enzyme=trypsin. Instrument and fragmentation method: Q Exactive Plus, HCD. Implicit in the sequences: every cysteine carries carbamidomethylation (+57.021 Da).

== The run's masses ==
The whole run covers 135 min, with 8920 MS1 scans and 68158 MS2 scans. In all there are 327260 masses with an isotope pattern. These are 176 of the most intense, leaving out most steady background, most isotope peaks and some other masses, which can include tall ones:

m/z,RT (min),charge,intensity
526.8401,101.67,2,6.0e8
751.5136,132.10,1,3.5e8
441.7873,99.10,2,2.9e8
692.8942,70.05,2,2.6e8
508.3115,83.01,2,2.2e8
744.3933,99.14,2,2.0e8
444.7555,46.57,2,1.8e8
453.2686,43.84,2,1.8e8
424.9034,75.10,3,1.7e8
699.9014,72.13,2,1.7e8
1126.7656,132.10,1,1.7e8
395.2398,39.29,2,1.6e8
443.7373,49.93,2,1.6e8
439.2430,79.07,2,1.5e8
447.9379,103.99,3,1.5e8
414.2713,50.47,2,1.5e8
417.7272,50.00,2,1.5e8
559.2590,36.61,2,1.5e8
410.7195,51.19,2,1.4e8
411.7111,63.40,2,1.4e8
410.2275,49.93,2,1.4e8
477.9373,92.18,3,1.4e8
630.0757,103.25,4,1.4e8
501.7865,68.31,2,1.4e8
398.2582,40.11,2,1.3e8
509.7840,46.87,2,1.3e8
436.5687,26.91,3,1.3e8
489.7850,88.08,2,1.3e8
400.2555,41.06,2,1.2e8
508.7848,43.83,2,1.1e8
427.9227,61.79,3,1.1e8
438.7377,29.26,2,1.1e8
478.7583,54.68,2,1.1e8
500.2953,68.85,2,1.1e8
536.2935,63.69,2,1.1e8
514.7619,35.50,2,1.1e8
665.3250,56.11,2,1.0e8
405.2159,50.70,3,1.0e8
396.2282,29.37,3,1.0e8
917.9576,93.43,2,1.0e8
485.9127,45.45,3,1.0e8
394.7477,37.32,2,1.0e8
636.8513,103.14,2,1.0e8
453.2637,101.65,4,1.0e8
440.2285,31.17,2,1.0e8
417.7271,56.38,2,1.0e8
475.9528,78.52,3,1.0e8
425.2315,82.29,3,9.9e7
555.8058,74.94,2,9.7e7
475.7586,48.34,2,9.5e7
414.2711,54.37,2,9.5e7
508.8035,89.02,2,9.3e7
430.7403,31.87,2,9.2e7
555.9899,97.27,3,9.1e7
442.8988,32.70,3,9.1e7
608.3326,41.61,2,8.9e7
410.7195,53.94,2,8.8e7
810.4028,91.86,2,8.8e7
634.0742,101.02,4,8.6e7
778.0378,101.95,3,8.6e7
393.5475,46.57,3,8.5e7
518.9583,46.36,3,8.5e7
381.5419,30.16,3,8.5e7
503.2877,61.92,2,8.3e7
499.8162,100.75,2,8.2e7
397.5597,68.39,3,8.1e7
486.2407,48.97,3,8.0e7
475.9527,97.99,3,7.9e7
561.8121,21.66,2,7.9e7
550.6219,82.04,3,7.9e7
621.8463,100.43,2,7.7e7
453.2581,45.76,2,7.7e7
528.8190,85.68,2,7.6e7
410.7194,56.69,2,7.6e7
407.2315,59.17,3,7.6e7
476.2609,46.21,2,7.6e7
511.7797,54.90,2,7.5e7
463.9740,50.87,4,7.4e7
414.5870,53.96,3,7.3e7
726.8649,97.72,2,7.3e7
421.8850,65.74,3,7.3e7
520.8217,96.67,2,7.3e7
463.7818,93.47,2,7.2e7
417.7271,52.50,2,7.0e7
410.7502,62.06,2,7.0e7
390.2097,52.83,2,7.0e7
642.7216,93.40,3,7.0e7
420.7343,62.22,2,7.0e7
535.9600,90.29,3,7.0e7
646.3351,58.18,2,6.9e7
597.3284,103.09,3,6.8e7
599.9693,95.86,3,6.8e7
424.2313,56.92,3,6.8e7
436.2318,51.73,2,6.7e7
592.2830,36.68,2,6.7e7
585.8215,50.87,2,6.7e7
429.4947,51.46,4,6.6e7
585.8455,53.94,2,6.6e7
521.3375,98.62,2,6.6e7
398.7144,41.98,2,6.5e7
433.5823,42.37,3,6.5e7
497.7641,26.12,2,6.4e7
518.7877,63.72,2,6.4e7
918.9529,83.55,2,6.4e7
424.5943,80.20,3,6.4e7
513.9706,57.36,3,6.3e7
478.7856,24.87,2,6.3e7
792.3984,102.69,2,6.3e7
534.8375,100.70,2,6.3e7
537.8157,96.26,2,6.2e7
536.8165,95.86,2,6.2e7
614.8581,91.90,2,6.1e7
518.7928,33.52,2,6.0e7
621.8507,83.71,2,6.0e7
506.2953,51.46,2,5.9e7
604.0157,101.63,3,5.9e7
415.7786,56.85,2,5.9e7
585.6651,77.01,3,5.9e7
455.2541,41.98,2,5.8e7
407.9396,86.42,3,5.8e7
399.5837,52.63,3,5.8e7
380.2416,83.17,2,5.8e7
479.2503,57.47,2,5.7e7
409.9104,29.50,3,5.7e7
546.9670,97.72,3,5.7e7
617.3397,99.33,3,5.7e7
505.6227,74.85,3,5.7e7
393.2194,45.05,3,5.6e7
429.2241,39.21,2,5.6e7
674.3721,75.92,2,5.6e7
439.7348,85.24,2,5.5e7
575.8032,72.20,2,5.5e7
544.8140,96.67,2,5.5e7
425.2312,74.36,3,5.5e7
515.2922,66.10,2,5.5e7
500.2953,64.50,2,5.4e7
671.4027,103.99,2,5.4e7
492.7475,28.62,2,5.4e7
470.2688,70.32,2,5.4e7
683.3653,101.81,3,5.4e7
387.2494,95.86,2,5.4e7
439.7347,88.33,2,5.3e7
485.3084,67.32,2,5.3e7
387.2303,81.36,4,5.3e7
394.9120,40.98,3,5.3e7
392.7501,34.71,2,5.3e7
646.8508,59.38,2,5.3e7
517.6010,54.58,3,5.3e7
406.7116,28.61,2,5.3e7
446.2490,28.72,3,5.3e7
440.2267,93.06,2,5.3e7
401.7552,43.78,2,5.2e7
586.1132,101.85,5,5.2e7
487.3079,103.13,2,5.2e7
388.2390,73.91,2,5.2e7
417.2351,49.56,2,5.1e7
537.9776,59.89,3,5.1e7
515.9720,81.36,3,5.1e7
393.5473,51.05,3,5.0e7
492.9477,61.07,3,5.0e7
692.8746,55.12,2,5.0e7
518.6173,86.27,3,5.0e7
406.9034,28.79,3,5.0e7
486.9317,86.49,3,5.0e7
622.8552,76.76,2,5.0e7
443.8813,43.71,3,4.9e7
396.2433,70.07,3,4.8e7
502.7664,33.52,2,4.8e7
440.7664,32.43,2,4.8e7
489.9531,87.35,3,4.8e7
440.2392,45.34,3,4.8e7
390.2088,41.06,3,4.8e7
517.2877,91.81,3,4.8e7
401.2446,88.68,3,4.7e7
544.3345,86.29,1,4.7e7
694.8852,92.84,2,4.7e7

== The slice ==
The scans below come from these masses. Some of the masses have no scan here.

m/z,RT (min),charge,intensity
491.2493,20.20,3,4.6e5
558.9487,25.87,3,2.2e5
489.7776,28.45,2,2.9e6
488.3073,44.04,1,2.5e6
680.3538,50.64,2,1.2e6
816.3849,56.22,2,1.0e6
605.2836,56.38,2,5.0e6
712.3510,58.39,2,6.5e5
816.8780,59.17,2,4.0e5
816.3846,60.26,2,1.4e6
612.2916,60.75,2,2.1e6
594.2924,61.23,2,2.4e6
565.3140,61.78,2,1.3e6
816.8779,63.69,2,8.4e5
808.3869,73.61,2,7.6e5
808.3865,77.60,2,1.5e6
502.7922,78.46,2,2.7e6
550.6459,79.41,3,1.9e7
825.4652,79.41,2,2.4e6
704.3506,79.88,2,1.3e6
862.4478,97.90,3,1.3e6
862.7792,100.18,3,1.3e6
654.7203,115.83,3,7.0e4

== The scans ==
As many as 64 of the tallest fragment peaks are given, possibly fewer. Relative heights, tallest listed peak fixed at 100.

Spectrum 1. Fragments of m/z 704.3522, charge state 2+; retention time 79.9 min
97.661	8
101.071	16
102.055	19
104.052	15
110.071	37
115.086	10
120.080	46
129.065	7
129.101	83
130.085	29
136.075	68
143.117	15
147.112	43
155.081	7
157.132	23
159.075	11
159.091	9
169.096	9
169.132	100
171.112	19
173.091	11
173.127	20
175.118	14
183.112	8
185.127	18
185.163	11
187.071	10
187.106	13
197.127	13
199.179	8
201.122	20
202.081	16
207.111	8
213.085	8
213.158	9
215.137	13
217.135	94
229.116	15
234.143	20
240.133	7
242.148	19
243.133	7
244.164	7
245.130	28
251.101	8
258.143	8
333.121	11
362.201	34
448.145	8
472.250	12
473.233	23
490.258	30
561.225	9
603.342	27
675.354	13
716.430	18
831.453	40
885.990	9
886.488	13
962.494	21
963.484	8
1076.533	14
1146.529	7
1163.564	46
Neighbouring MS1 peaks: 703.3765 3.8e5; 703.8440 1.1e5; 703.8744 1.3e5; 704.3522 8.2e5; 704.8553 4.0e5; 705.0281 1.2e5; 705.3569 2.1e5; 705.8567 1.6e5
Top hit: LMSNMDLIQGASK (prob. 0.99)
Marked peaks: imm(Q) = 101.071; imm(M) = 104.052; y1-H2O+ = 129.101; y1-NH3+ = 130.085; y1+ = 147.112; a2+ = 217.135; y2+ = 234.143; b2+ = 245.130; internal MSN = 333.121; y4+ = 362.201; internal SNMD = 448.145; y5-H2O+ = 472.250; y5-NH3+ = 473.233; y5+ = 490.258; y6+ = 603.342; y7+ = 716.430; y8+ = 831.453; y9+ = 962.494; y10+ = 1076.533; y11-NH3+ = 1146.529; y11+ = 1163.564

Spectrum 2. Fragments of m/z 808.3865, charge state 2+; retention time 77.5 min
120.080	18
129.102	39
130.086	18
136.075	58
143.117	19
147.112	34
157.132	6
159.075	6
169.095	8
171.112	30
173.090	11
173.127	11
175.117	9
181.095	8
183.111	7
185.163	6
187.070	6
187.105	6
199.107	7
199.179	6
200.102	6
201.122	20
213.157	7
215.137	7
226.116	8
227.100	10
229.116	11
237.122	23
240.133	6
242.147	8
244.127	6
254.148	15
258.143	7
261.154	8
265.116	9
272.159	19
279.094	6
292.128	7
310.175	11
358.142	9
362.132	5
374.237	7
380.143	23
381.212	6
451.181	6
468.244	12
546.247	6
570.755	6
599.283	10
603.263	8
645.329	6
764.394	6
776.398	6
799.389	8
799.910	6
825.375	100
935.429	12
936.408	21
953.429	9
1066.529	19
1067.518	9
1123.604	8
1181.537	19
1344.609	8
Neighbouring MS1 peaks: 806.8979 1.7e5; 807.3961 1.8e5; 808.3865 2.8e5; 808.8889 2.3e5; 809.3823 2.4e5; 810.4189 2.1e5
Top hit: VATYDLQPEMSAYK (prob. 0.99)
Marked peaks: y1-H2O+ = 129.102; y1-NH3+ = 130.086; imm(Y) = 136.075; a2+ = 143.117; y1+ = 147.112; internal SA = 159.075; b2+ = 171.112; internal AT = 173.090; internal PE-CO = 199.107; internal DL-CO = 201.122; internal QP = 226.116; internal PE = 227.100; internal DL = 229.116; internal TY-CO = 237.122; internal LQ = 242.147; b3-H2O+ = 254.148; internal TY = 265.116; b3+ = 272.159; internal YD = 279.094; y2+ = 310.175; internal PEM = 358.142; internal TYD-H2O = 362.132; internal TYD = 380.143; y3+ = 381.212; internal ATYD = 451.181; y4+ = 468.244; y5+ = 599.283; b6-H2O+ = 645.329; y7+ = 825.375; y8-H2O+ = 935.429; y8-NH3+ = 936.408; y8+ = 953.429; y9+ = 1066.529; y10+ = 1181.537; y11+ = 1344.609

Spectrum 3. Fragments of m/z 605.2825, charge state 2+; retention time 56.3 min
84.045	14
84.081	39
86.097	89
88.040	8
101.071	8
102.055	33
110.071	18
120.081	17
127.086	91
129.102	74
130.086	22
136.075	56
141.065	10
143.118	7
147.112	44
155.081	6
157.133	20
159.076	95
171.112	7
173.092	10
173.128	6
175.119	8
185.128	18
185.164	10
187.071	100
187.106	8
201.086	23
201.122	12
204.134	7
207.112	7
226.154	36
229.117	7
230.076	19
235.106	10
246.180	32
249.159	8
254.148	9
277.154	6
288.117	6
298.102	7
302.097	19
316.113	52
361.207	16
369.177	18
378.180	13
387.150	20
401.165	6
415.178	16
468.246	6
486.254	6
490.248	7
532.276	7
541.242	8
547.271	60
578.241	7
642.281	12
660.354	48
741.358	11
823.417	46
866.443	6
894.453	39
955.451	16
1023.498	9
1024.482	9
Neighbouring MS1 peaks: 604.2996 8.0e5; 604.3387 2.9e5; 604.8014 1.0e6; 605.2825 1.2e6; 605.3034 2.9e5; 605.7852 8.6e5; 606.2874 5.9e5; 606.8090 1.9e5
Top hit: DAEAYLGEDVK (prob. 0.99)
Marked peaks: imm(E-H2O) = 84.045; imm(K-NH3) = 84.081; imm(L/I) = 86.097; a1+ = 88.040; imm(E) = 102.055; y1-H2O+ = 129.102; y1-NH3+ = 130.086; imm(Y) = 136.075; internal LG-CO = 143.118; y1+ = 147.112; a2+ = 159.076; internal LG = 171.112; internal AE-CO = 173.092; b2+ = 187.071; internal AE = 201.086; internal AY-CO = 207.112; internal AY = 235.106; y2+ = 246.180; internal YL-CO = 249.159; internal YL = 277.154; a3+ = 288.117; b3-H2O+ = 298.102; internal GED = 302.097; b3+ = 316.113; y3+ = 361.207; b4+ = 387.150; internal GEDV = 401.165; internal LGED = 415.178; y4+ = 490.248; y5+ = 547.271; y6+ = 660.354; y7+ = 823.417; y8+ = 894.453; y9+ = 1023.498

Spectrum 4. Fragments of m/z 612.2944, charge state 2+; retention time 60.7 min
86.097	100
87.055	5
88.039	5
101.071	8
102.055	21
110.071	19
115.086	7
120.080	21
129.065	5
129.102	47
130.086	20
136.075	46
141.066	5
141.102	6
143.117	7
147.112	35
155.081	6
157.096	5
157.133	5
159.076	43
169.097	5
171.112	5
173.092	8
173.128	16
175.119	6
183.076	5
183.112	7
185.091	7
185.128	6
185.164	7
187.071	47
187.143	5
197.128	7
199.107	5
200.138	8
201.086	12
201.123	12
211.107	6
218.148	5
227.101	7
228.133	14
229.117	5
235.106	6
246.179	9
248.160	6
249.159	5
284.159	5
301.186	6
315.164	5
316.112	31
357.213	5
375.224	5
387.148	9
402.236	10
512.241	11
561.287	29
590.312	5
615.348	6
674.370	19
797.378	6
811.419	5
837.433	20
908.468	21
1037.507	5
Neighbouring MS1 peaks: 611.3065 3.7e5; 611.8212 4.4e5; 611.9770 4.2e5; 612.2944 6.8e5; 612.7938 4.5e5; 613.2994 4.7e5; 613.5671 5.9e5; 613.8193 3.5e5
Top hit: unidentified

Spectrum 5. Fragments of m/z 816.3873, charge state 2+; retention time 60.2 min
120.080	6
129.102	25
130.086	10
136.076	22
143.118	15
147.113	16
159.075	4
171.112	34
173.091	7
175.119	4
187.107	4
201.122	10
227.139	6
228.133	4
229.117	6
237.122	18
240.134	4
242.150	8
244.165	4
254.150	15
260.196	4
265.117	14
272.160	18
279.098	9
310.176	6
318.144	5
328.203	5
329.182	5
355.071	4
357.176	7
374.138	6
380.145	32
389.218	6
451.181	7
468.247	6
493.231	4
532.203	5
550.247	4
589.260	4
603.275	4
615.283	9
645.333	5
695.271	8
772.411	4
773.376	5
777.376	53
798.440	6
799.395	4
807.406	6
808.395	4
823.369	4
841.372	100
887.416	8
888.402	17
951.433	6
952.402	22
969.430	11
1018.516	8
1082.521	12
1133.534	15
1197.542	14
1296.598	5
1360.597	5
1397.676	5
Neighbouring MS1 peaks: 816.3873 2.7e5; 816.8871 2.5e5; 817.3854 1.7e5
Against scan 2, the neutral mass is about 16.00 Da heavier. The peaks in common include that scan's b2+, b3+, y1+, y2+ and y4+. Shifted by that mass: that scan's y5+ to 615.283, y7+ to 841.372, y8+ to 969.430, y9+ to 1082.521, y10+ to 1197.542.
Top hit: VATYDLQPEM(ox)SAYK (prob. 0.99)
Marked peaks: y1-H2O+ = 129.102; y1-NH3+ = 130.086; imm(Y) = 136.076; a2+ = 143.118; y1+ = 147.113; internal SA = 159.075; b2+ = 171.112; internal AT = 173.091; internal DL-CO = 201.122; internal DL = 229.117; internal TY-CO = 237.122; internal LQ = 242.150; a3+ = 244.165; b3-H2O+ = 254.150; internal TY = 265.117; b3+ = 272.160; internal YD = 279.098; y2+ = 310.176; internal DLQ = 357.176; internal PEM(ox) = 374.138; internal TYD = 380.145; internal ATYD = 451.181; y4+ = 468.247; internal TYDL = 493.231; internal PEM(ox)SA = 532.203; b5+ = 550.247; y5+ = 615.283; b6-H2O+ = 645.333; internal PEM(ox)SAY = 695.271; b7-H2O+ = 773.376; y7-CH4SO+ = 777.376; y7-H2O+ = 823.369; y7+ = 841.372; y8-H2O+ = 951.433; y8-NH3+ = 952.402; y8+ = 969.430; y9-CH4SO+ = 1018.516; y9+ = 1082.521; y10+ = 1197.542; y11+ = 1360.597

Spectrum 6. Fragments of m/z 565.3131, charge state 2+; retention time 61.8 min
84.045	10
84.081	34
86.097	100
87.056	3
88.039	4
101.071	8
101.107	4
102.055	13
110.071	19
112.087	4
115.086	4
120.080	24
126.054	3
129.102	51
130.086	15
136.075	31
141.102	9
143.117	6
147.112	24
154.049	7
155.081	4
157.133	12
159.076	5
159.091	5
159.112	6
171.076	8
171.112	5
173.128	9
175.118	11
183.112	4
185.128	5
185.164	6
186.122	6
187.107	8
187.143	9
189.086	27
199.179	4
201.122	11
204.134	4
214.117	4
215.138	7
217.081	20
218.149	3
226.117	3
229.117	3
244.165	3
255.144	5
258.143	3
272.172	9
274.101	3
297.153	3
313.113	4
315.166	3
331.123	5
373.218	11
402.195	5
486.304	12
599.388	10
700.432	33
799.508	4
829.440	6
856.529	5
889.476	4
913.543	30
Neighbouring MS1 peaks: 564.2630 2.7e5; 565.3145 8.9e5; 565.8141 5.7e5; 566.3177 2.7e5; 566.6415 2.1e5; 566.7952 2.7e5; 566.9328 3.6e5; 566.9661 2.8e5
Top hit: SEGGVTLITPR (prob. 0.99)
Marked peaks: imm(E-H2O) = 84.045; imm(L/I) = 86.097; imm(E) = 102.055; imm(R-NH3) = 112.087; internal VT-CO = 173.128; y1+ = 175.118; internal VT-H2O = 183.112; internal TL-CO = 187.143; a2+ = 189.086; internal VT = 201.122; internal GGV = 214.117; internal TL = 215.138; b2+ = 217.081; y2-NH3+ = 255.144; internal GVT = 258.143; y2+ = 272.172; b3+ = 274.101; b4-H2O+ = 313.113; internal GGVT = 315.166; b4+ = 331.123; y3+ = 373.218; y4+ = 486.304; y5+ = 599.388; y6+ = 700.432; y7+ = 799.508; y8+ = 856.529; y9+ = 913.543

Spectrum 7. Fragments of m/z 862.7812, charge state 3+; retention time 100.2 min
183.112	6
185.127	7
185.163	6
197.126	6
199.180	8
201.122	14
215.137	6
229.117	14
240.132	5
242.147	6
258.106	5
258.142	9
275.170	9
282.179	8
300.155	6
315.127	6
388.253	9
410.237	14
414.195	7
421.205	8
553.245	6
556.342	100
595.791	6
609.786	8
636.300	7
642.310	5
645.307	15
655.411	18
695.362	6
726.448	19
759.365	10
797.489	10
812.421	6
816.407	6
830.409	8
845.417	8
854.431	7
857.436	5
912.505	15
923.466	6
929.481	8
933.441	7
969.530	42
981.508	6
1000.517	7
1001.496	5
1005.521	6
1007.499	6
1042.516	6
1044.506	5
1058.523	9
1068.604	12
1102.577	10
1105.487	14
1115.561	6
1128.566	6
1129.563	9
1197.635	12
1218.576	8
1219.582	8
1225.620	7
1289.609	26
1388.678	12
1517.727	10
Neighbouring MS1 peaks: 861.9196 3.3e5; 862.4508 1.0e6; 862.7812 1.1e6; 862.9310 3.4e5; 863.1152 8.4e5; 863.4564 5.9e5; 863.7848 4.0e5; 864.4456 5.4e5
Top hit: SSDGIM(ox)VARGDLAVEVGDAAVPALQK as its M+1 isotope (prob. 0.99)
Marked peaks: internal LA = 185.127; internal VP = 197.126; internal DL-CO = 201.122; internal DL = 229.117; internal LQ = 242.147; internal DAA = 258.106; y2-NH3+ = 258.142; y2+ = 275.170; internal PAL = 282.179; internal DLA = 300.155; internal GDAA = 315.127; y3+ = 388.253; internal PALQ = 410.237; b11++ = 553.245; y5+ = 556.342; b12++ = 609.786; b13-H2O++ = 636.300; b7-CH4SO+ = 642.310; b13++ = 645.307; y6+ = 655.411; y7+ = 726.448; b15++ = 759.365; y8+ = 797.489; y9+ = 912.505; b9+ = 933.441; y10+ = 969.530; y11+ = 1068.604; b11+ = 1105.487; y12+ = 1197.635; b12+ = 1218.576; b12+ iso1 = 1219.582; b13+ = 1289.609; b14+ = 1388.678; b15+ = 1517.727

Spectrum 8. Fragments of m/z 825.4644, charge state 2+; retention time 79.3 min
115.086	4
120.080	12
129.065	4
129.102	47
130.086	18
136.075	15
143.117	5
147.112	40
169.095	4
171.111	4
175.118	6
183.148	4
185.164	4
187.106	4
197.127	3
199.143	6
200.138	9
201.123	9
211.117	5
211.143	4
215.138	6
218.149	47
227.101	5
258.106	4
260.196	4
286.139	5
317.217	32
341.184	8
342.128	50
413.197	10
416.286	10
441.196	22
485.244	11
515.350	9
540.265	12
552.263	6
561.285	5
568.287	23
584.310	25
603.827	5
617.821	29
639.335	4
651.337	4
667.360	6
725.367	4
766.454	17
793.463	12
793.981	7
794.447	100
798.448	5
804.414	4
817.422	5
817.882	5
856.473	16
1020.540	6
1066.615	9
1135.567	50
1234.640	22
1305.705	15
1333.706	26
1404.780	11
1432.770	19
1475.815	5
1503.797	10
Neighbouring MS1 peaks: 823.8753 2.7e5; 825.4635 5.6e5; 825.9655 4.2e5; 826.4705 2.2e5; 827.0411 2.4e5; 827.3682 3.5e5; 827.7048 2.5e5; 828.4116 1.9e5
Top hit: ARGAEVPIPEDVVVAK (prob. 0.99)
Marked peaks: internal GA = 129.065; y1-H2O+ = 129.102; y1-NH3+ = 130.086; internal VA-CO = 143.117; y1+ = 147.112; internal VA = 171.111; internal PI-CO = 183.148; internal VP = 197.127; internal VV = 199.143; y2-H2O+ = 200.138; y2-NH3+ = 201.123; b2-NH3+ = 211.117; internal PI = 211.143; y2+ = 218.149; internal PE = 227.101; internal GAE = 258.106; y3+ = 317.217; internal PED = 342.128; y4+ = 416.286; internal PEDV = 441.196; b5+ = 485.244; y5+ = 515.350; internal PEDVV = 540.265; internal PIPED = 552.263; b11++ = 568.287; b6+ = 584.310; b12++ = 617.821; internal PEDVVV = 639.335; b13++ = 667.360; a8+ = 766.454; b8+ = 794.447; y8+ = 856.473; b10+ = 1020.540; y10+ = 1066.615; b11+ = 1135.567; b12+ = 1234.640; a13+ = 1305.705; b13+ = 1333.706; a14+ = 1404.780; b14+ = 1432.770; a15+ = 1475.815; b15+ = 1503.797

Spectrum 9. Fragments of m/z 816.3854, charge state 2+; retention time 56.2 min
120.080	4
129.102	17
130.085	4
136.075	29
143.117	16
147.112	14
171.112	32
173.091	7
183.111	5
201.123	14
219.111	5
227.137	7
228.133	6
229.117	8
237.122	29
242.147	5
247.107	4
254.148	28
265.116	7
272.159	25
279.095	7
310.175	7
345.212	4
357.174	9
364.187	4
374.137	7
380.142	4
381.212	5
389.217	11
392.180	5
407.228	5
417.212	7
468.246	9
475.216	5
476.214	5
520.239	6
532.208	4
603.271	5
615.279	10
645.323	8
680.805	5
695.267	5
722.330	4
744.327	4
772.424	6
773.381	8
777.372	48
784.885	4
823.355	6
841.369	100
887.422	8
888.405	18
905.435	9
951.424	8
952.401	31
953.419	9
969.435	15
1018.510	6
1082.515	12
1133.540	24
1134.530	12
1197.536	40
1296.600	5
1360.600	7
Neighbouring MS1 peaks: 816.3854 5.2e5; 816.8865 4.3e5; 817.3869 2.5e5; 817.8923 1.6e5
Same precursor as scan 5, but 4 min earlier. The peaks in common include scan 5's y2+, y4+, y5+, y7+, y8+, y9+, y10+ and y11+.
Top hit: VATYDLQPEM(ox)SAYK (prob. 0.99)
Marked peaks: y1-H2O+ = 129.102; y1-NH3+ = 130.085; imm(Y) = 136.075; a2+ = 143.117; y1+ = 147.112; b2+ = 171.112; internal AT = 173.091; internal DL-CO = 201.123; internal DL = 229.117; internal TY-CO = 237.122; internal LQ = 242.147; internal TY-H2O = 247.107; b3-H2O+ = 254.148; internal TY = 265.116; b3+ = 272.159; internal YD = 279.095; y2+ = 310.175; internal DLQ = 357.174; y3-NH3+ = 364.187; internal PEM(ox) = 374.137; internal TYD = 380.142; y3+ = 381.212; internal YDL = 392.180; b4-H2O+ = 417.212; y4+ = 468.246; y8-H2O++ = 476.214; internal YDLQ = 520.239; internal PEM(ox)SA = 532.208; y5+ = 615.279; b6-H2O+ = 645.323; y11++ = 680.805; internal PEM(ox)SAY = 695.267; y12-H2O++ = 722.330; y6+ = 744.327; b7-H2O+ = 773.381; y7-CH4SO+ = 777.372; y7-H2O+ = 823.355; y7+ = 841.369; y8-CH4SO+ = 905.435; y8-H2O+ = 951.424; y8-NH3+ = 952.401; y8+ = 969.435; y9-CH4SO+ = 1018.510; y9+ = 1082.515; y10-CH4SO+ = 1133.540; y10+ = 1197.536; y11-CH4SO+ = 1296.600; y11+ = 1360.600

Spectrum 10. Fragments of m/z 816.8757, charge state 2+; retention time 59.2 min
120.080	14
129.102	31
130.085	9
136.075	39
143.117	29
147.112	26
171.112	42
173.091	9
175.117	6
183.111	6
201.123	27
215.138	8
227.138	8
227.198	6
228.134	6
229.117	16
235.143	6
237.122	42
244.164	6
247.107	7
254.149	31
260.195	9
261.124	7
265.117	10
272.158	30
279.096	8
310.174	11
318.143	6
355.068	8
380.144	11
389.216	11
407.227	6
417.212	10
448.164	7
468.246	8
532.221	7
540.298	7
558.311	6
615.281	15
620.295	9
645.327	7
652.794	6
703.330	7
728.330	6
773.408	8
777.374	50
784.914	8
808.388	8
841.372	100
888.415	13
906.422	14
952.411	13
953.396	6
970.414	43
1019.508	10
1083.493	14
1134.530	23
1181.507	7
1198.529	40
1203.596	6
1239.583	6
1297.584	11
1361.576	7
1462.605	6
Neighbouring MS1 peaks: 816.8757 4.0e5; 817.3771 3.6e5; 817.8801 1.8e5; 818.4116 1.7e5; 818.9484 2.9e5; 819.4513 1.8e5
Against scan 5, this peptide measures about 0.98 Da heavier. Recurring here: that scan's b2+, b3+, y1+, y2+, y4+, y5+ and y7+. Moved by the same mass: that scan's y8+ to 970.414, y9+ to 1083.493, y10+ to 1198.529, y11+ to 1361.576.
Top hit: VATYDLQ(deam)PEM(ox)SAYK (prob. 0.98)
Marked peaks: y1-H2O+ = 129.102; y1-NH3+ = 130.085; imm(Y) = 136.075; a2+ = 143.117; y1+ = 147.112; b2+ = 171.112; internal AT = 173.091; internal DL-CO = 201.123; internal DL = 229.117; internal TY-CO = 237.122; a3+ = 244.164; internal TY-H2O = 247.107; b3-H2O+ = 254.149; internal TY = 265.117; b3+ = 272.158; internal YD = 279.096; y2+ = 310.174; internal TYD = 380.144; b4-H2O+ = 417.212; y4+ = 468.246; y5+ = 615.281; b6-H2O+ = 645.327; y7-CH4SO+ = 777.374; y7+ = 841.372; y8-H2O+ = 952.411; y8-NH3+ = 953.396; y8+ = 970.414; y9+ = 1083.493; y10-CH4SO+ = 1134.530; y10-NH3+ = 1181.507; y10+ = 1198.529; y11-CH4SO+ = 1297.584; y11+ = 1361.576

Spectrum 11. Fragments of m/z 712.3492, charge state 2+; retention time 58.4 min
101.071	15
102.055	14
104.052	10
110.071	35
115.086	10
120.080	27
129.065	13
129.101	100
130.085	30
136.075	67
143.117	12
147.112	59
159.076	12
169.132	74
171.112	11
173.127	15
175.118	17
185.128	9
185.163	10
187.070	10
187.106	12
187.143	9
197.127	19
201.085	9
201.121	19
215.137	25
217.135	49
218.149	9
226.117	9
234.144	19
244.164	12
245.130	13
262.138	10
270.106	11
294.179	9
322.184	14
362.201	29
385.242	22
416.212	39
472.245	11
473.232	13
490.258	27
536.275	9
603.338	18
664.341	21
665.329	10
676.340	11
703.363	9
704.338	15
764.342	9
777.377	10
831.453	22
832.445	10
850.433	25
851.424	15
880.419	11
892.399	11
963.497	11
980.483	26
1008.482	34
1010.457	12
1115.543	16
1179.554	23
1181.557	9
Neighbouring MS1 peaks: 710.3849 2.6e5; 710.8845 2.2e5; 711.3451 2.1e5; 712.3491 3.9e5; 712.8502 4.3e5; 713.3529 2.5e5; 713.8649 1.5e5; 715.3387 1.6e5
Compared with scan 1, this peptide measures about 15.99 Da heavier. The peaks in common include that scan's b2+, y1+, y2+, y4+, y5+, y6+ and y8+. Shifted by that mass: that scan's y11+ to 1179.554.
Top hit: LMSNM(ox)DLIQGASK (prob. 0.99)
Marked peaks: imm(Q) = 101.071; imm(M) = 104.052; y1-H2O+ = 129.101; y1-NH3+ = 130.085; y1+ = 147.112; a2+ = 217.135; y2+ = 234.144; b2+ = 245.130; y4+ = 362.201; y5-H2O+ = 472.245; y5-NH3+ = 473.232; y5+ = 490.258; y6+ = 603.338; y8+ = 831.453; y11+ = 1179.554

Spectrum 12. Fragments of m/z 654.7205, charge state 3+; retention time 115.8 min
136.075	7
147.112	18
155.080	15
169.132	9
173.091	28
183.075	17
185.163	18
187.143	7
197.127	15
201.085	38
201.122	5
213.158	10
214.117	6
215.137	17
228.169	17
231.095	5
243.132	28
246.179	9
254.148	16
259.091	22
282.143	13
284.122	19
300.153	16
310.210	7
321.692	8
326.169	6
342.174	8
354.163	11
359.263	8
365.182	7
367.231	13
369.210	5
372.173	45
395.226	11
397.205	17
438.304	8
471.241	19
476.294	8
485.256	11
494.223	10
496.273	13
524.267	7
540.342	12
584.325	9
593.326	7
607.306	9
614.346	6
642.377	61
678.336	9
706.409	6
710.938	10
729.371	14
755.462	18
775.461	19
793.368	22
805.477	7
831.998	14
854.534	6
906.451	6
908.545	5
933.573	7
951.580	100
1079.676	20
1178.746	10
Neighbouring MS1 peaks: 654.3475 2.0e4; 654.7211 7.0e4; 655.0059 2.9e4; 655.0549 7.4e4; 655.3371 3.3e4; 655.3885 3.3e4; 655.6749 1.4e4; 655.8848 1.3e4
Top hit: EAVIEEIVKPVLPADLVK (prob. 0.99)
Marked peaks: y1+ = 147.112; internal PV-CO = 169.132; a2+ = 173.091; b2-H2O+ = 183.075; internal VI-CO = 185.163; internal PV = 197.127; b2+ = 201.085; internal VI = 213.158; internal IE-CO = 215.137; y2-H2O+ = 228.169; internal EE-CO = 231.095; internal IE = 243.132; y2+ = 246.179; internal EE = 259.091; b3-H2O+ = 282.143; internal PAD = 284.122; b3+ = 300.153; internal PVL = 310.210; y6++ = 321.692; internal IEE-H2O = 354.163; y3+ = 359.263; internal IEE = 372.173; b4-H2O+ = 395.226; internal LPAD = 397.205; internal IVKP = 438.304; internal VIEE = 471.241; y9++ = 476.294; internal IEEI = 485.256; internal PADLV = 496.273; b5-H2O+ = 524.267; y10++ = 540.342; internal PVLPAD = 593.326; y6+ = 642.377; y13++ = 710.938; y7+ = 755.462; y14++ = 775.461; y15++ = 831.998; y8+ = 854.534; y17-NH3++ = 908.545; y9-H2O+ = 933.573; y9+ = 951.580; y10+ = 1079.676; y11+ = 1178.746

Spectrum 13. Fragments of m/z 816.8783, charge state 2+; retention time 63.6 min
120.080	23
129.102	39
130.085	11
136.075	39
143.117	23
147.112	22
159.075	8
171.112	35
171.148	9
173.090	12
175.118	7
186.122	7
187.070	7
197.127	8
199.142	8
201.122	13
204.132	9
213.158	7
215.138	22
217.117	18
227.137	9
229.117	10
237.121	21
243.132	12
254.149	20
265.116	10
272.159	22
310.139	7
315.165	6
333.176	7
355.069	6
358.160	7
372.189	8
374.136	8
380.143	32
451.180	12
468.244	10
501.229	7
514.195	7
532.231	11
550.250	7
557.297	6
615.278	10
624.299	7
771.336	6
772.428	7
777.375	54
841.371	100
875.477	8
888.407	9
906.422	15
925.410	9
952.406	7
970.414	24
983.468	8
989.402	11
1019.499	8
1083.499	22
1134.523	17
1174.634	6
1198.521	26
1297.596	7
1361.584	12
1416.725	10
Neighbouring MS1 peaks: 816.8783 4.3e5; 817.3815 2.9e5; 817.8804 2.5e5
The same precursor as scan 10, but 4 min later. Shared peaks include scan 10's y1+, y4+, y5+, y7+, y8+, y9+, y10+ and y11+.
Top hit: VATYDLQ(deam)PEM(ox)SAYK (prob. 0.99)
Marked peaks: y1-H2O+ = 129.102; y1-NH3+ = 130.085; imm(Y) = 136.075; a2+ = 143.117; y1+ = 147.112; internal SA = 159.075; b2+ = 171.112; internal AT = 173.090; internal DL-CO = 201.122; internal LQ(deam)-CO = 215.138; internal DL = 229.117; internal TY-CO = 237.121; internal LQ(deam) = 243.132; b3-H2O+ = 254.149; internal TY = 265.116; b3+ = 272.159; internal DLQ(deam) = 358.160; internal PEM(ox) = 374.136; internal TYD = 380.143; internal ATYD = 451.180; y4+ = 468.244; b5+ = 550.250; y5+ = 615.278; y7-CH4SO+ = 777.375; y7+ = 841.371; y8-CH4SO+ = 906.422; y8-H2O+ = 952.406; y8+ = 970.414; y9-CH4SO+ = 1019.499; y9+ = 1083.499; y10-CH4SO+ = 1134.523; y10+ = 1198.521; y11-CH4SO+ = 1297.596; y11+ = 1361.584

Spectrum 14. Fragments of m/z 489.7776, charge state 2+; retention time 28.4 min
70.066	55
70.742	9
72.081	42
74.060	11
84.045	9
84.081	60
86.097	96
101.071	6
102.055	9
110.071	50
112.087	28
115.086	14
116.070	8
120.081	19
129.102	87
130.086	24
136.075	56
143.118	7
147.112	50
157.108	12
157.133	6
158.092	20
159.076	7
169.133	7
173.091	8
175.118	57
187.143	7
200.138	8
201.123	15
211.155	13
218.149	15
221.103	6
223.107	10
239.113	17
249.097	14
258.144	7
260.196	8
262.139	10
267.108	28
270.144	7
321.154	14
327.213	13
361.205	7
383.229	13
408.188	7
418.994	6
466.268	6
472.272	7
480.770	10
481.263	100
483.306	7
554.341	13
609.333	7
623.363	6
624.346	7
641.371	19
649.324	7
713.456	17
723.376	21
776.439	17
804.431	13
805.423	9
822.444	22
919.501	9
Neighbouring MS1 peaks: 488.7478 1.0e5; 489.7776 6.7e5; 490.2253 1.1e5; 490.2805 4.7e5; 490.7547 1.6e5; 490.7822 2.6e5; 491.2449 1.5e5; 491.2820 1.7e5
Top hit: RVNIASYR (prob. 0.99)
Marked peaks: imm(V) = 72.081; imm(L/I) = 86.097; imm(R-NH3) = 112.087; imm(Y) = 136.075; y1-H2O+ = 157.108; y1-NH3+ = 158.092; internal AS = 159.076; y1+ = 175.118; y2-NH3+ = 321.154; y3-NH3+ = 408.188; parent-H2O++ = 480.770; parent-NH3++ = 481.263; b4+ = 483.306; b5+ = 554.341; y5+ = 609.333; b6-H2O+ = 623.363; b6-NH3+ = 624.346; b6+ = 641.371; y6+ = 723.376; a7+ = 776.439; b7+ = 804.431; y7-NH3+ = 805.423; y7+ = 822.444

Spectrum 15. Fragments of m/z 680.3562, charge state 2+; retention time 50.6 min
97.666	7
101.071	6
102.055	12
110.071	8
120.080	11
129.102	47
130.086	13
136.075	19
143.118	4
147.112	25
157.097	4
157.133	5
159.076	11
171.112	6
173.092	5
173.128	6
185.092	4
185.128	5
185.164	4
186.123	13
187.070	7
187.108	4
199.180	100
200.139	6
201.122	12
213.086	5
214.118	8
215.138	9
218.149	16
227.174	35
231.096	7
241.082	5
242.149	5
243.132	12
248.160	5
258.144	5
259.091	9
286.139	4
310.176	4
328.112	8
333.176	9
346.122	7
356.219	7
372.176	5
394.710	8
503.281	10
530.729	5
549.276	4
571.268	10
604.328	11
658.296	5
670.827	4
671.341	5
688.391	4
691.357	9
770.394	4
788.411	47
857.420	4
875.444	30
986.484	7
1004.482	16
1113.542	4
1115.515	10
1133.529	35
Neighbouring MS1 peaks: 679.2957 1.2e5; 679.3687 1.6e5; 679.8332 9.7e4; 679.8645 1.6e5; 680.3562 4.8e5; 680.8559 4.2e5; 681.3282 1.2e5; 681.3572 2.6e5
Top hit: LIEESPSTGIDAK (prob. 0.99)
Marked peaks: imm(E) = 102.055; y1-H2O+ = 129.102; y1-NH3+ = 130.086; internal GI-CO = 143.118; y1+ = 147.112; internal SP-CO = 157.097; internal TG = 159.076; internal GI = 171.112; internal SP = 185.092; internal DA = 187.070; a2+ = 199.180; y2-H2O+ = 200.139; y2-NH3+ = 201.122; internal IE-CO = 215.138; y2+ = 218.149; b2+ = 227.174; internal EE-CO = 231.096; internal EE-H2O = 241.082; internal IE = 243.132; internal EE = 259.091; internal PST = 286.139; internal EES-H2O = 328.112; y3+ = 333.176; internal EES = 346.122; b3+ = 356.219; internal IEE = 372.176; y8++ = 394.710; y5+ = 503.281; internal PSTGID = 571.268; y6+ = 604.328; parent-H2O++ = 671.341; y7+ = 691.357; y8-H2O+ = 770.394; y8+ = 788.411; b8+ = 857.420; y9+ = 875.444; y10-H2O+ = 986.484; y10+ = 1004.482; y11-H2O+ = 1115.515; y11+ = 1133.529

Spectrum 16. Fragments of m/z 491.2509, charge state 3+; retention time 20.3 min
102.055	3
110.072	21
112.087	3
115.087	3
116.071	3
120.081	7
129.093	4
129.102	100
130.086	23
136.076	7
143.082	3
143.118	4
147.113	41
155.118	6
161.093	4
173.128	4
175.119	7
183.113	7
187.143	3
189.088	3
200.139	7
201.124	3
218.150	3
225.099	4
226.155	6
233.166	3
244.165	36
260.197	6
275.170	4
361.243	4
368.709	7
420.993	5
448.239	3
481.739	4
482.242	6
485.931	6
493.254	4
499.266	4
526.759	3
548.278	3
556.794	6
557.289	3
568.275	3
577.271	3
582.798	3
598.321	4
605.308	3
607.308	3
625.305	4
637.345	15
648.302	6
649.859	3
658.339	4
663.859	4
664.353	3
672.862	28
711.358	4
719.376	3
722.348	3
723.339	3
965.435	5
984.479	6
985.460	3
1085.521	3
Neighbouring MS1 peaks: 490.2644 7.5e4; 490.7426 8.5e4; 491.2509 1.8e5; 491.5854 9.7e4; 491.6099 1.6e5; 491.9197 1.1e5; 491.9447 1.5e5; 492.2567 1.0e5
Top hit: AKGVAM(ox)HIAAM(ox)DPK (prob. 0.70)
Marked peaks: imm(H) = 110.072; b3-H2O++ = 120.081; y1-H2O+ = 129.102; y1-NH3+ = 130.086; y1+ = 147.113; b2-NH3+ = 183.113; b2+ = 200.139; y2-H2O+ = 226.155; y2+ = 244.165; b9++ = 448.239; b11-H2O++ = 548.278; b11++ = 557.289; y5+ = 577.271; y6+ = 648.302; b7+ = 711.358

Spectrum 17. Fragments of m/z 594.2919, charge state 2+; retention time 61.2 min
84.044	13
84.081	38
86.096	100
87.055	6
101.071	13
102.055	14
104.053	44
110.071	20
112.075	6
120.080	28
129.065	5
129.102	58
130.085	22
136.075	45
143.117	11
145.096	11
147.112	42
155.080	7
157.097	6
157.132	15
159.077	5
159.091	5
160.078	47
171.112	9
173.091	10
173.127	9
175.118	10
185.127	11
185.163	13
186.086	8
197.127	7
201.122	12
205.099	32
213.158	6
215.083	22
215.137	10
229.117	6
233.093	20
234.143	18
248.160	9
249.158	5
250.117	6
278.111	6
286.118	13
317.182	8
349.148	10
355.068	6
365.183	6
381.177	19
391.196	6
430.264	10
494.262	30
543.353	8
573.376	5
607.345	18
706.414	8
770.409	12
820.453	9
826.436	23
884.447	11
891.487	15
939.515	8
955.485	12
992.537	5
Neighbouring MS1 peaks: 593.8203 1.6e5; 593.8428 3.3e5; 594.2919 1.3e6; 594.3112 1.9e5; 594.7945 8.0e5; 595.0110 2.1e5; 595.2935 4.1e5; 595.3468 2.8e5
Top hit: MTANYILM(ox)SK (prob. 0.99)
Marked peaks: imm(K-NH3) = 84.081; imm(L/I) = 86.096; imm(N) = 87.055; imm(M) = 104.053; y1-H2O+ = 129.102; y1-NH3+ = 130.085; imm(Y) = 136.075; internal TA-CO = 145.096; y1+ = 147.112; internal TA-H2O = 155.080; internal TA = 173.091; internal AN = 186.086; a2+ = 205.099; b2-H2O+ = 215.083; b2+ = 233.093; y2+ = 234.143; internal NY-CO = 250.117; internal NY = 278.111; b3-H2O+ = 286.118; y3-CH4SO+ = 317.182; internal ANY = 349.148; y3+ = 381.177; internal NYI = 391.196; y4-CH4SO+ = 430.264; y4+ = 494.262; y5+ = 607.345; y6+ = 770.409; y7-CH4SO+ = 820.453; y7+ = 884.447; y8-CH4SO+ = 891.487; y8+ = 955.485; y9-CH4SO+ = 992.537

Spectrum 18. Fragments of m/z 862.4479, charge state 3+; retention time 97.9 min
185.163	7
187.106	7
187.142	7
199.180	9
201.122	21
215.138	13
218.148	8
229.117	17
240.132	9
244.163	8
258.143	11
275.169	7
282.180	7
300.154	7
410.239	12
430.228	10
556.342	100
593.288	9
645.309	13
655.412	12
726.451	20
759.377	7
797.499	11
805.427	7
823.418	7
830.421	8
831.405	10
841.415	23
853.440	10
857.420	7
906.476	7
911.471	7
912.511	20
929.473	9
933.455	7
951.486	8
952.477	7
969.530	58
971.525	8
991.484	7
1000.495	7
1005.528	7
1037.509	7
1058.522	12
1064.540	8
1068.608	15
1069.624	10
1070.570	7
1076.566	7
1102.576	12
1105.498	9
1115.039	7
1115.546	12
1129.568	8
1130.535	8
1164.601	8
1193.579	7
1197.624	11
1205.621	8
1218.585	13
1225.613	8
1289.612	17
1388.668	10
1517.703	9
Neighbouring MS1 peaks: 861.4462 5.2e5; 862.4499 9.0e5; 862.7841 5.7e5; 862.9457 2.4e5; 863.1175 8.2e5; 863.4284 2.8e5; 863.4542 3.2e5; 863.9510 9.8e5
Top hit: SSDGIM(ox)VARGDLAVEVGDAAVPALQK (prob. 0.99)
Marked peaks: internal DL-CO = 201.122; internal DL = 229.117; y2-NH3+ = 258.143; y2+ = 275.169; internal PAL = 282.180; internal DLA = 300.154; internal PALQ = 410.239; y5+ = 556.342; b13++ = 645.309; y6+ = 655.412; y7+ = 726.451; b15++ = 759.377; y8+ = 797.499; y9+ = 912.511; b9+ = 933.455; y10+ = 969.530; y11+ = 1068.608; b11+ = 1105.498; y12+ = 1197.624; b12+ = 1218.585; b13-CH4SO+ = 1225.613; b13+ = 1289.612; b14+ = 1388.668; b15+ = 1517.703

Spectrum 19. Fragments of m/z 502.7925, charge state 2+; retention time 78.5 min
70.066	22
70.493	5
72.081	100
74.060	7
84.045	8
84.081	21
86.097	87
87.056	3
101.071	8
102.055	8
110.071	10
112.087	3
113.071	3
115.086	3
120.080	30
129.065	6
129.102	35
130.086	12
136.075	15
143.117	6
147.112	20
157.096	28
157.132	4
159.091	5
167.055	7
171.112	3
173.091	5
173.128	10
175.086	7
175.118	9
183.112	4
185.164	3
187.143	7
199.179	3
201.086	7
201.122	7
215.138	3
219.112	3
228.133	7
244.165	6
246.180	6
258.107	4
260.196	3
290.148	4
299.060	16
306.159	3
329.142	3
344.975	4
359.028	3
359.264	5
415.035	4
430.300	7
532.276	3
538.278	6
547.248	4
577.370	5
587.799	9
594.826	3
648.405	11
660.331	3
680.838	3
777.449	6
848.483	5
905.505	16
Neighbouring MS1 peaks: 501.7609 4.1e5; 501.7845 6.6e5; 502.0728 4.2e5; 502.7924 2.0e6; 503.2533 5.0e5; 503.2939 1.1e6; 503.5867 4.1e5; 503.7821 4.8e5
Top hit: VGAEAFALVK (prob. 0.99)
Marked peaks: imm(V) = 72.081; imm(E-H2O) = 84.045; imm(K-NH3) = 84.081; imm(L/I) = 86.097; internal GA-CO = 101.071; imm(E) = 102.055; imm(F) = 120.080; internal GA = 129.065; a2+ = 129.102; y1-NH3+ = 130.086; y1+ = 147.112; b2+ = 157.096; internal AE-CO = 173.091; internal AE = 201.086; internal AF = 219.112; b3+ = 228.133; y2+ = 246.180; internal GAE = 258.107; internal AFA = 290.148; internal GAEA = 329.142; y3+ = 359.264; y4+ = 430.300; y5+ = 577.370; y6+ = 648.405; y7+ = 777.449; y8+ = 848.483; y9+ = 905.505

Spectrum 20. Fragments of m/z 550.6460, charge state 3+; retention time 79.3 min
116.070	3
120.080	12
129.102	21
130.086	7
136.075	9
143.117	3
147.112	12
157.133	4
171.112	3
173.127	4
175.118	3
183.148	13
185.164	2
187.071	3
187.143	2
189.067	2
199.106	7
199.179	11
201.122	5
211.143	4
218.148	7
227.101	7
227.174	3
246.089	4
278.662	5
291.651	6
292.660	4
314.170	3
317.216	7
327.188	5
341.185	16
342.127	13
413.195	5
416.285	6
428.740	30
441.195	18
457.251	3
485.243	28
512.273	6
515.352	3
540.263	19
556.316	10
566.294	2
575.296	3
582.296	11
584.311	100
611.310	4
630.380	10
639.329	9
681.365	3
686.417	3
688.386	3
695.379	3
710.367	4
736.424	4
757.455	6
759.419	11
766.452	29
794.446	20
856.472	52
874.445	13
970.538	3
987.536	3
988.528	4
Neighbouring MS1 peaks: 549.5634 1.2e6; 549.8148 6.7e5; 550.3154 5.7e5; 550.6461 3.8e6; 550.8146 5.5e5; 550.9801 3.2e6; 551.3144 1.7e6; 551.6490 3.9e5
Same neutral mass as scan 8, at another charge and at about the same time. Shared peaks include that scan's b6+, b8+, y1+, y2+, y3+, y4+, y5+ and y8+.
Top hit: ARGAEVPIPEDVVVAK (prob. 0.99)
Marked peaks: y1-H2O+ = 129.102; y1-NH3+ = 130.086; internal VA-CO = 143.117; y1+ = 147.112; internal VA = 171.112; internal PI-CO = 183.148; internal PE-CO = 199.106; y2-NH3+ = 201.122; internal PI = 211.143; y2+ = 218.148; internal PE = 227.101; b6++ = 292.660; internal DVV = 314.170; y3+ = 317.216; b7++ = 341.185; internal PED = 342.127; y4+ = 416.285; y8++ = 428.740; internal PEDV = 441.195; a5+ = 457.251; b5+ = 485.243; y5+ = 515.352; internal PEDVV = 540.263; a6+ = 556.316; b6+ = 584.311; y6+ = 630.380; internal PEDVVV = 639.329; b7+ = 681.365; y7+ = 759.419; a8+ = 766.452; b8+ = 794.446; y8+ = 856.472

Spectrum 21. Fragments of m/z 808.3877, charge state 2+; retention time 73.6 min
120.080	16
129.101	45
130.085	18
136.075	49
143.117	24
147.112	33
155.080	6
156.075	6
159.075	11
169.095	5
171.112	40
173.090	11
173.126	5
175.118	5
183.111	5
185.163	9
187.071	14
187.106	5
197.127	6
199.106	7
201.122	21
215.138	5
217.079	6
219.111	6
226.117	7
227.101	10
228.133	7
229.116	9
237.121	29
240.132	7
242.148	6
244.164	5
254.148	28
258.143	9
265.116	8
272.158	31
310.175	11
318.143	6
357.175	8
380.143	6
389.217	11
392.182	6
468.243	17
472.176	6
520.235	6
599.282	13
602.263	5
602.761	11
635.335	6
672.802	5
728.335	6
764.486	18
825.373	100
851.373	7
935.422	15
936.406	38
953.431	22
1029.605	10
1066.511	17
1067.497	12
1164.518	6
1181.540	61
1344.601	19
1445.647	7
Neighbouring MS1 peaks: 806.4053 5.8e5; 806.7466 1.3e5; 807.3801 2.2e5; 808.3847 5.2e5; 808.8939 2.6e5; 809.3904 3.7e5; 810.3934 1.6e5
Same precursor as scan 2, but 4 min earlier. Shared peaks include that scan's y2+, y4+, y5+, y7+, y8+, y9+, y10+ and y11+.
Top hit: VATYDLQPEMSAYK (prob. 0.99)
Marked peaks: y1-H2O+ = 129.101; y1-NH3+ = 130.085; imm(Y) = 136.075; a2+ = 143.117; y1+ = 147.112; internal AT-H2O = 155.080; internal SA = 159.075; b2+ = 171.112; internal AT = 173.090; internal PE-CO = 199.106; internal DL-CO = 201.122; internal QP = 226.117; internal PE = 227.101; internal DL = 229.116; internal TY-CO = 237.121; internal LQ = 242.148; a3+ = 244.164; b3-H2O+ = 254.148; internal TY = 265.116; b3+ = 272.158; y2+ = 310.175; internal DLQ = 357.175; internal TYD = 380.143; y4+ = 468.243; internal YDLQ = 520.235; y5+ = 599.282; y11++ = 672.802; y7+ = 825.373; y8-H2O+ = 935.422; y8-NH3+ = 936.406; y8+ = 953.431; y9+ = 1066.511; y10-NH3+ = 1164.518; y10+ = 1181.540; y11+ = 1344.601; y12+ = 1445.647

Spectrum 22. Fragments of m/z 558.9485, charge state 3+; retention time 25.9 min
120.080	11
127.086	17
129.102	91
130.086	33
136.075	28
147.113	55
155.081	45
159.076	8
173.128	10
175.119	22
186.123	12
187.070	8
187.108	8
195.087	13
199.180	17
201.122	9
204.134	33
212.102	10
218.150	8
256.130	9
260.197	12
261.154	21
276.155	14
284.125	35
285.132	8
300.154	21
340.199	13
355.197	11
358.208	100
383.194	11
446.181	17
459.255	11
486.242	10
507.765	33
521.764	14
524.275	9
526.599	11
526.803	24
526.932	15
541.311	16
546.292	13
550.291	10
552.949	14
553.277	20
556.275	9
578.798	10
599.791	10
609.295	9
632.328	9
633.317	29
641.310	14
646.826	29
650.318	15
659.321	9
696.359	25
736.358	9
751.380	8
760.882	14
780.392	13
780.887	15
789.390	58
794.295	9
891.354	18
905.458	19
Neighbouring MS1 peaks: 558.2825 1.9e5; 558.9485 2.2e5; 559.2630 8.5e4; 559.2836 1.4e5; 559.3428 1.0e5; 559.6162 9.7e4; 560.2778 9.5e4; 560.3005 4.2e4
Top hit: PGEVHRATGHSSTPGGK (prob. 0.99)
Marked peaks: a2+ = 127.086; y1-H2O+ = 129.102; y1-NH3+ = 130.086; y1+ = 147.113; b2+ = 155.081; internal TG = 159.076; y2-H2O+ = 186.123; internal GE = 187.070; y2-NH3+ = 187.108; internal GH = 195.087; y2+ = 204.134; internal PGG = 212.102; a3+ = 256.130; y3+ = 261.154; b3+ = 284.125; y4-H2O+ = 340.199; a4+ = 355.197; y4+ = 358.208; b4+ = 383.194; y5+ = 459.255; b10++ = 521.764; y16+++ = 526.599; y16+++ iso1 = 526.932; y6+ = 546.292; parent-H2O+++ = 552.949; parent-NH3+++ = 553.277; b11-H2O++ = 556.275; b12-H2O++ = 599.791; y7+ = 633.317; y13++ = 646.826; b13-H2O++ = 650.318; b13++ = 659.321; y14++ = 696.359; b15++ = 736.358; y15++ = 760.882; y16-H2O++ = 780.392; y16-NH3++ = 780.887; y16++ = 789.390; b9+ = 905.458

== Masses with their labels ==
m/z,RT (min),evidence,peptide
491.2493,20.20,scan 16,AKGVAM(ox)HIAAM(ox)DPK (uncertain)
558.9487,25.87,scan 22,PGEVHRATGHSSTPGGK
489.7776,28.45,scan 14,RVNIASYR
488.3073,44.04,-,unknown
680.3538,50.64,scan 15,LIEESPSTGIDAK
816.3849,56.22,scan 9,VATYDLQPEM(ox)SAYK
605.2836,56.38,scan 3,DAEAYLGEDVK
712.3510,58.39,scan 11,LMSNM(ox)DLIQGASK
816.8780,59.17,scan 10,VATYDLQ(deam)PEM(ox)SAYK
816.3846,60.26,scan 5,VATYDLQPEM(ox)SAYK
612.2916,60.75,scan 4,unknown
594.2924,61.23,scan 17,MTANYILM(ox)SK
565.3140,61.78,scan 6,SEGGVTLITPR
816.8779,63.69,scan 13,VATYDLQ(deam)PEM(ox)SAYK
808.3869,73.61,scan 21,VATYDLQPEMSAYK
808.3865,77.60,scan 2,VATYDLQPEMSAYK
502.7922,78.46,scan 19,VGAEAFALVK
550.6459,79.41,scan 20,ARGAEVPIPEDVVVAK
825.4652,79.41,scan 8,ARGAEVPIPEDVVVAK
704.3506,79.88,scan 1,LMSNMDLIQGASK
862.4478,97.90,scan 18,SSDGIM(ox)VARGDLAVEVGDAAVPALQK
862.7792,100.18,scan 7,SSDGIM(ox)VARGDLAVEVGDAAVPALQK as its M+1 isotope
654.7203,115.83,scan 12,EAVIEEIVKPVLPADLVK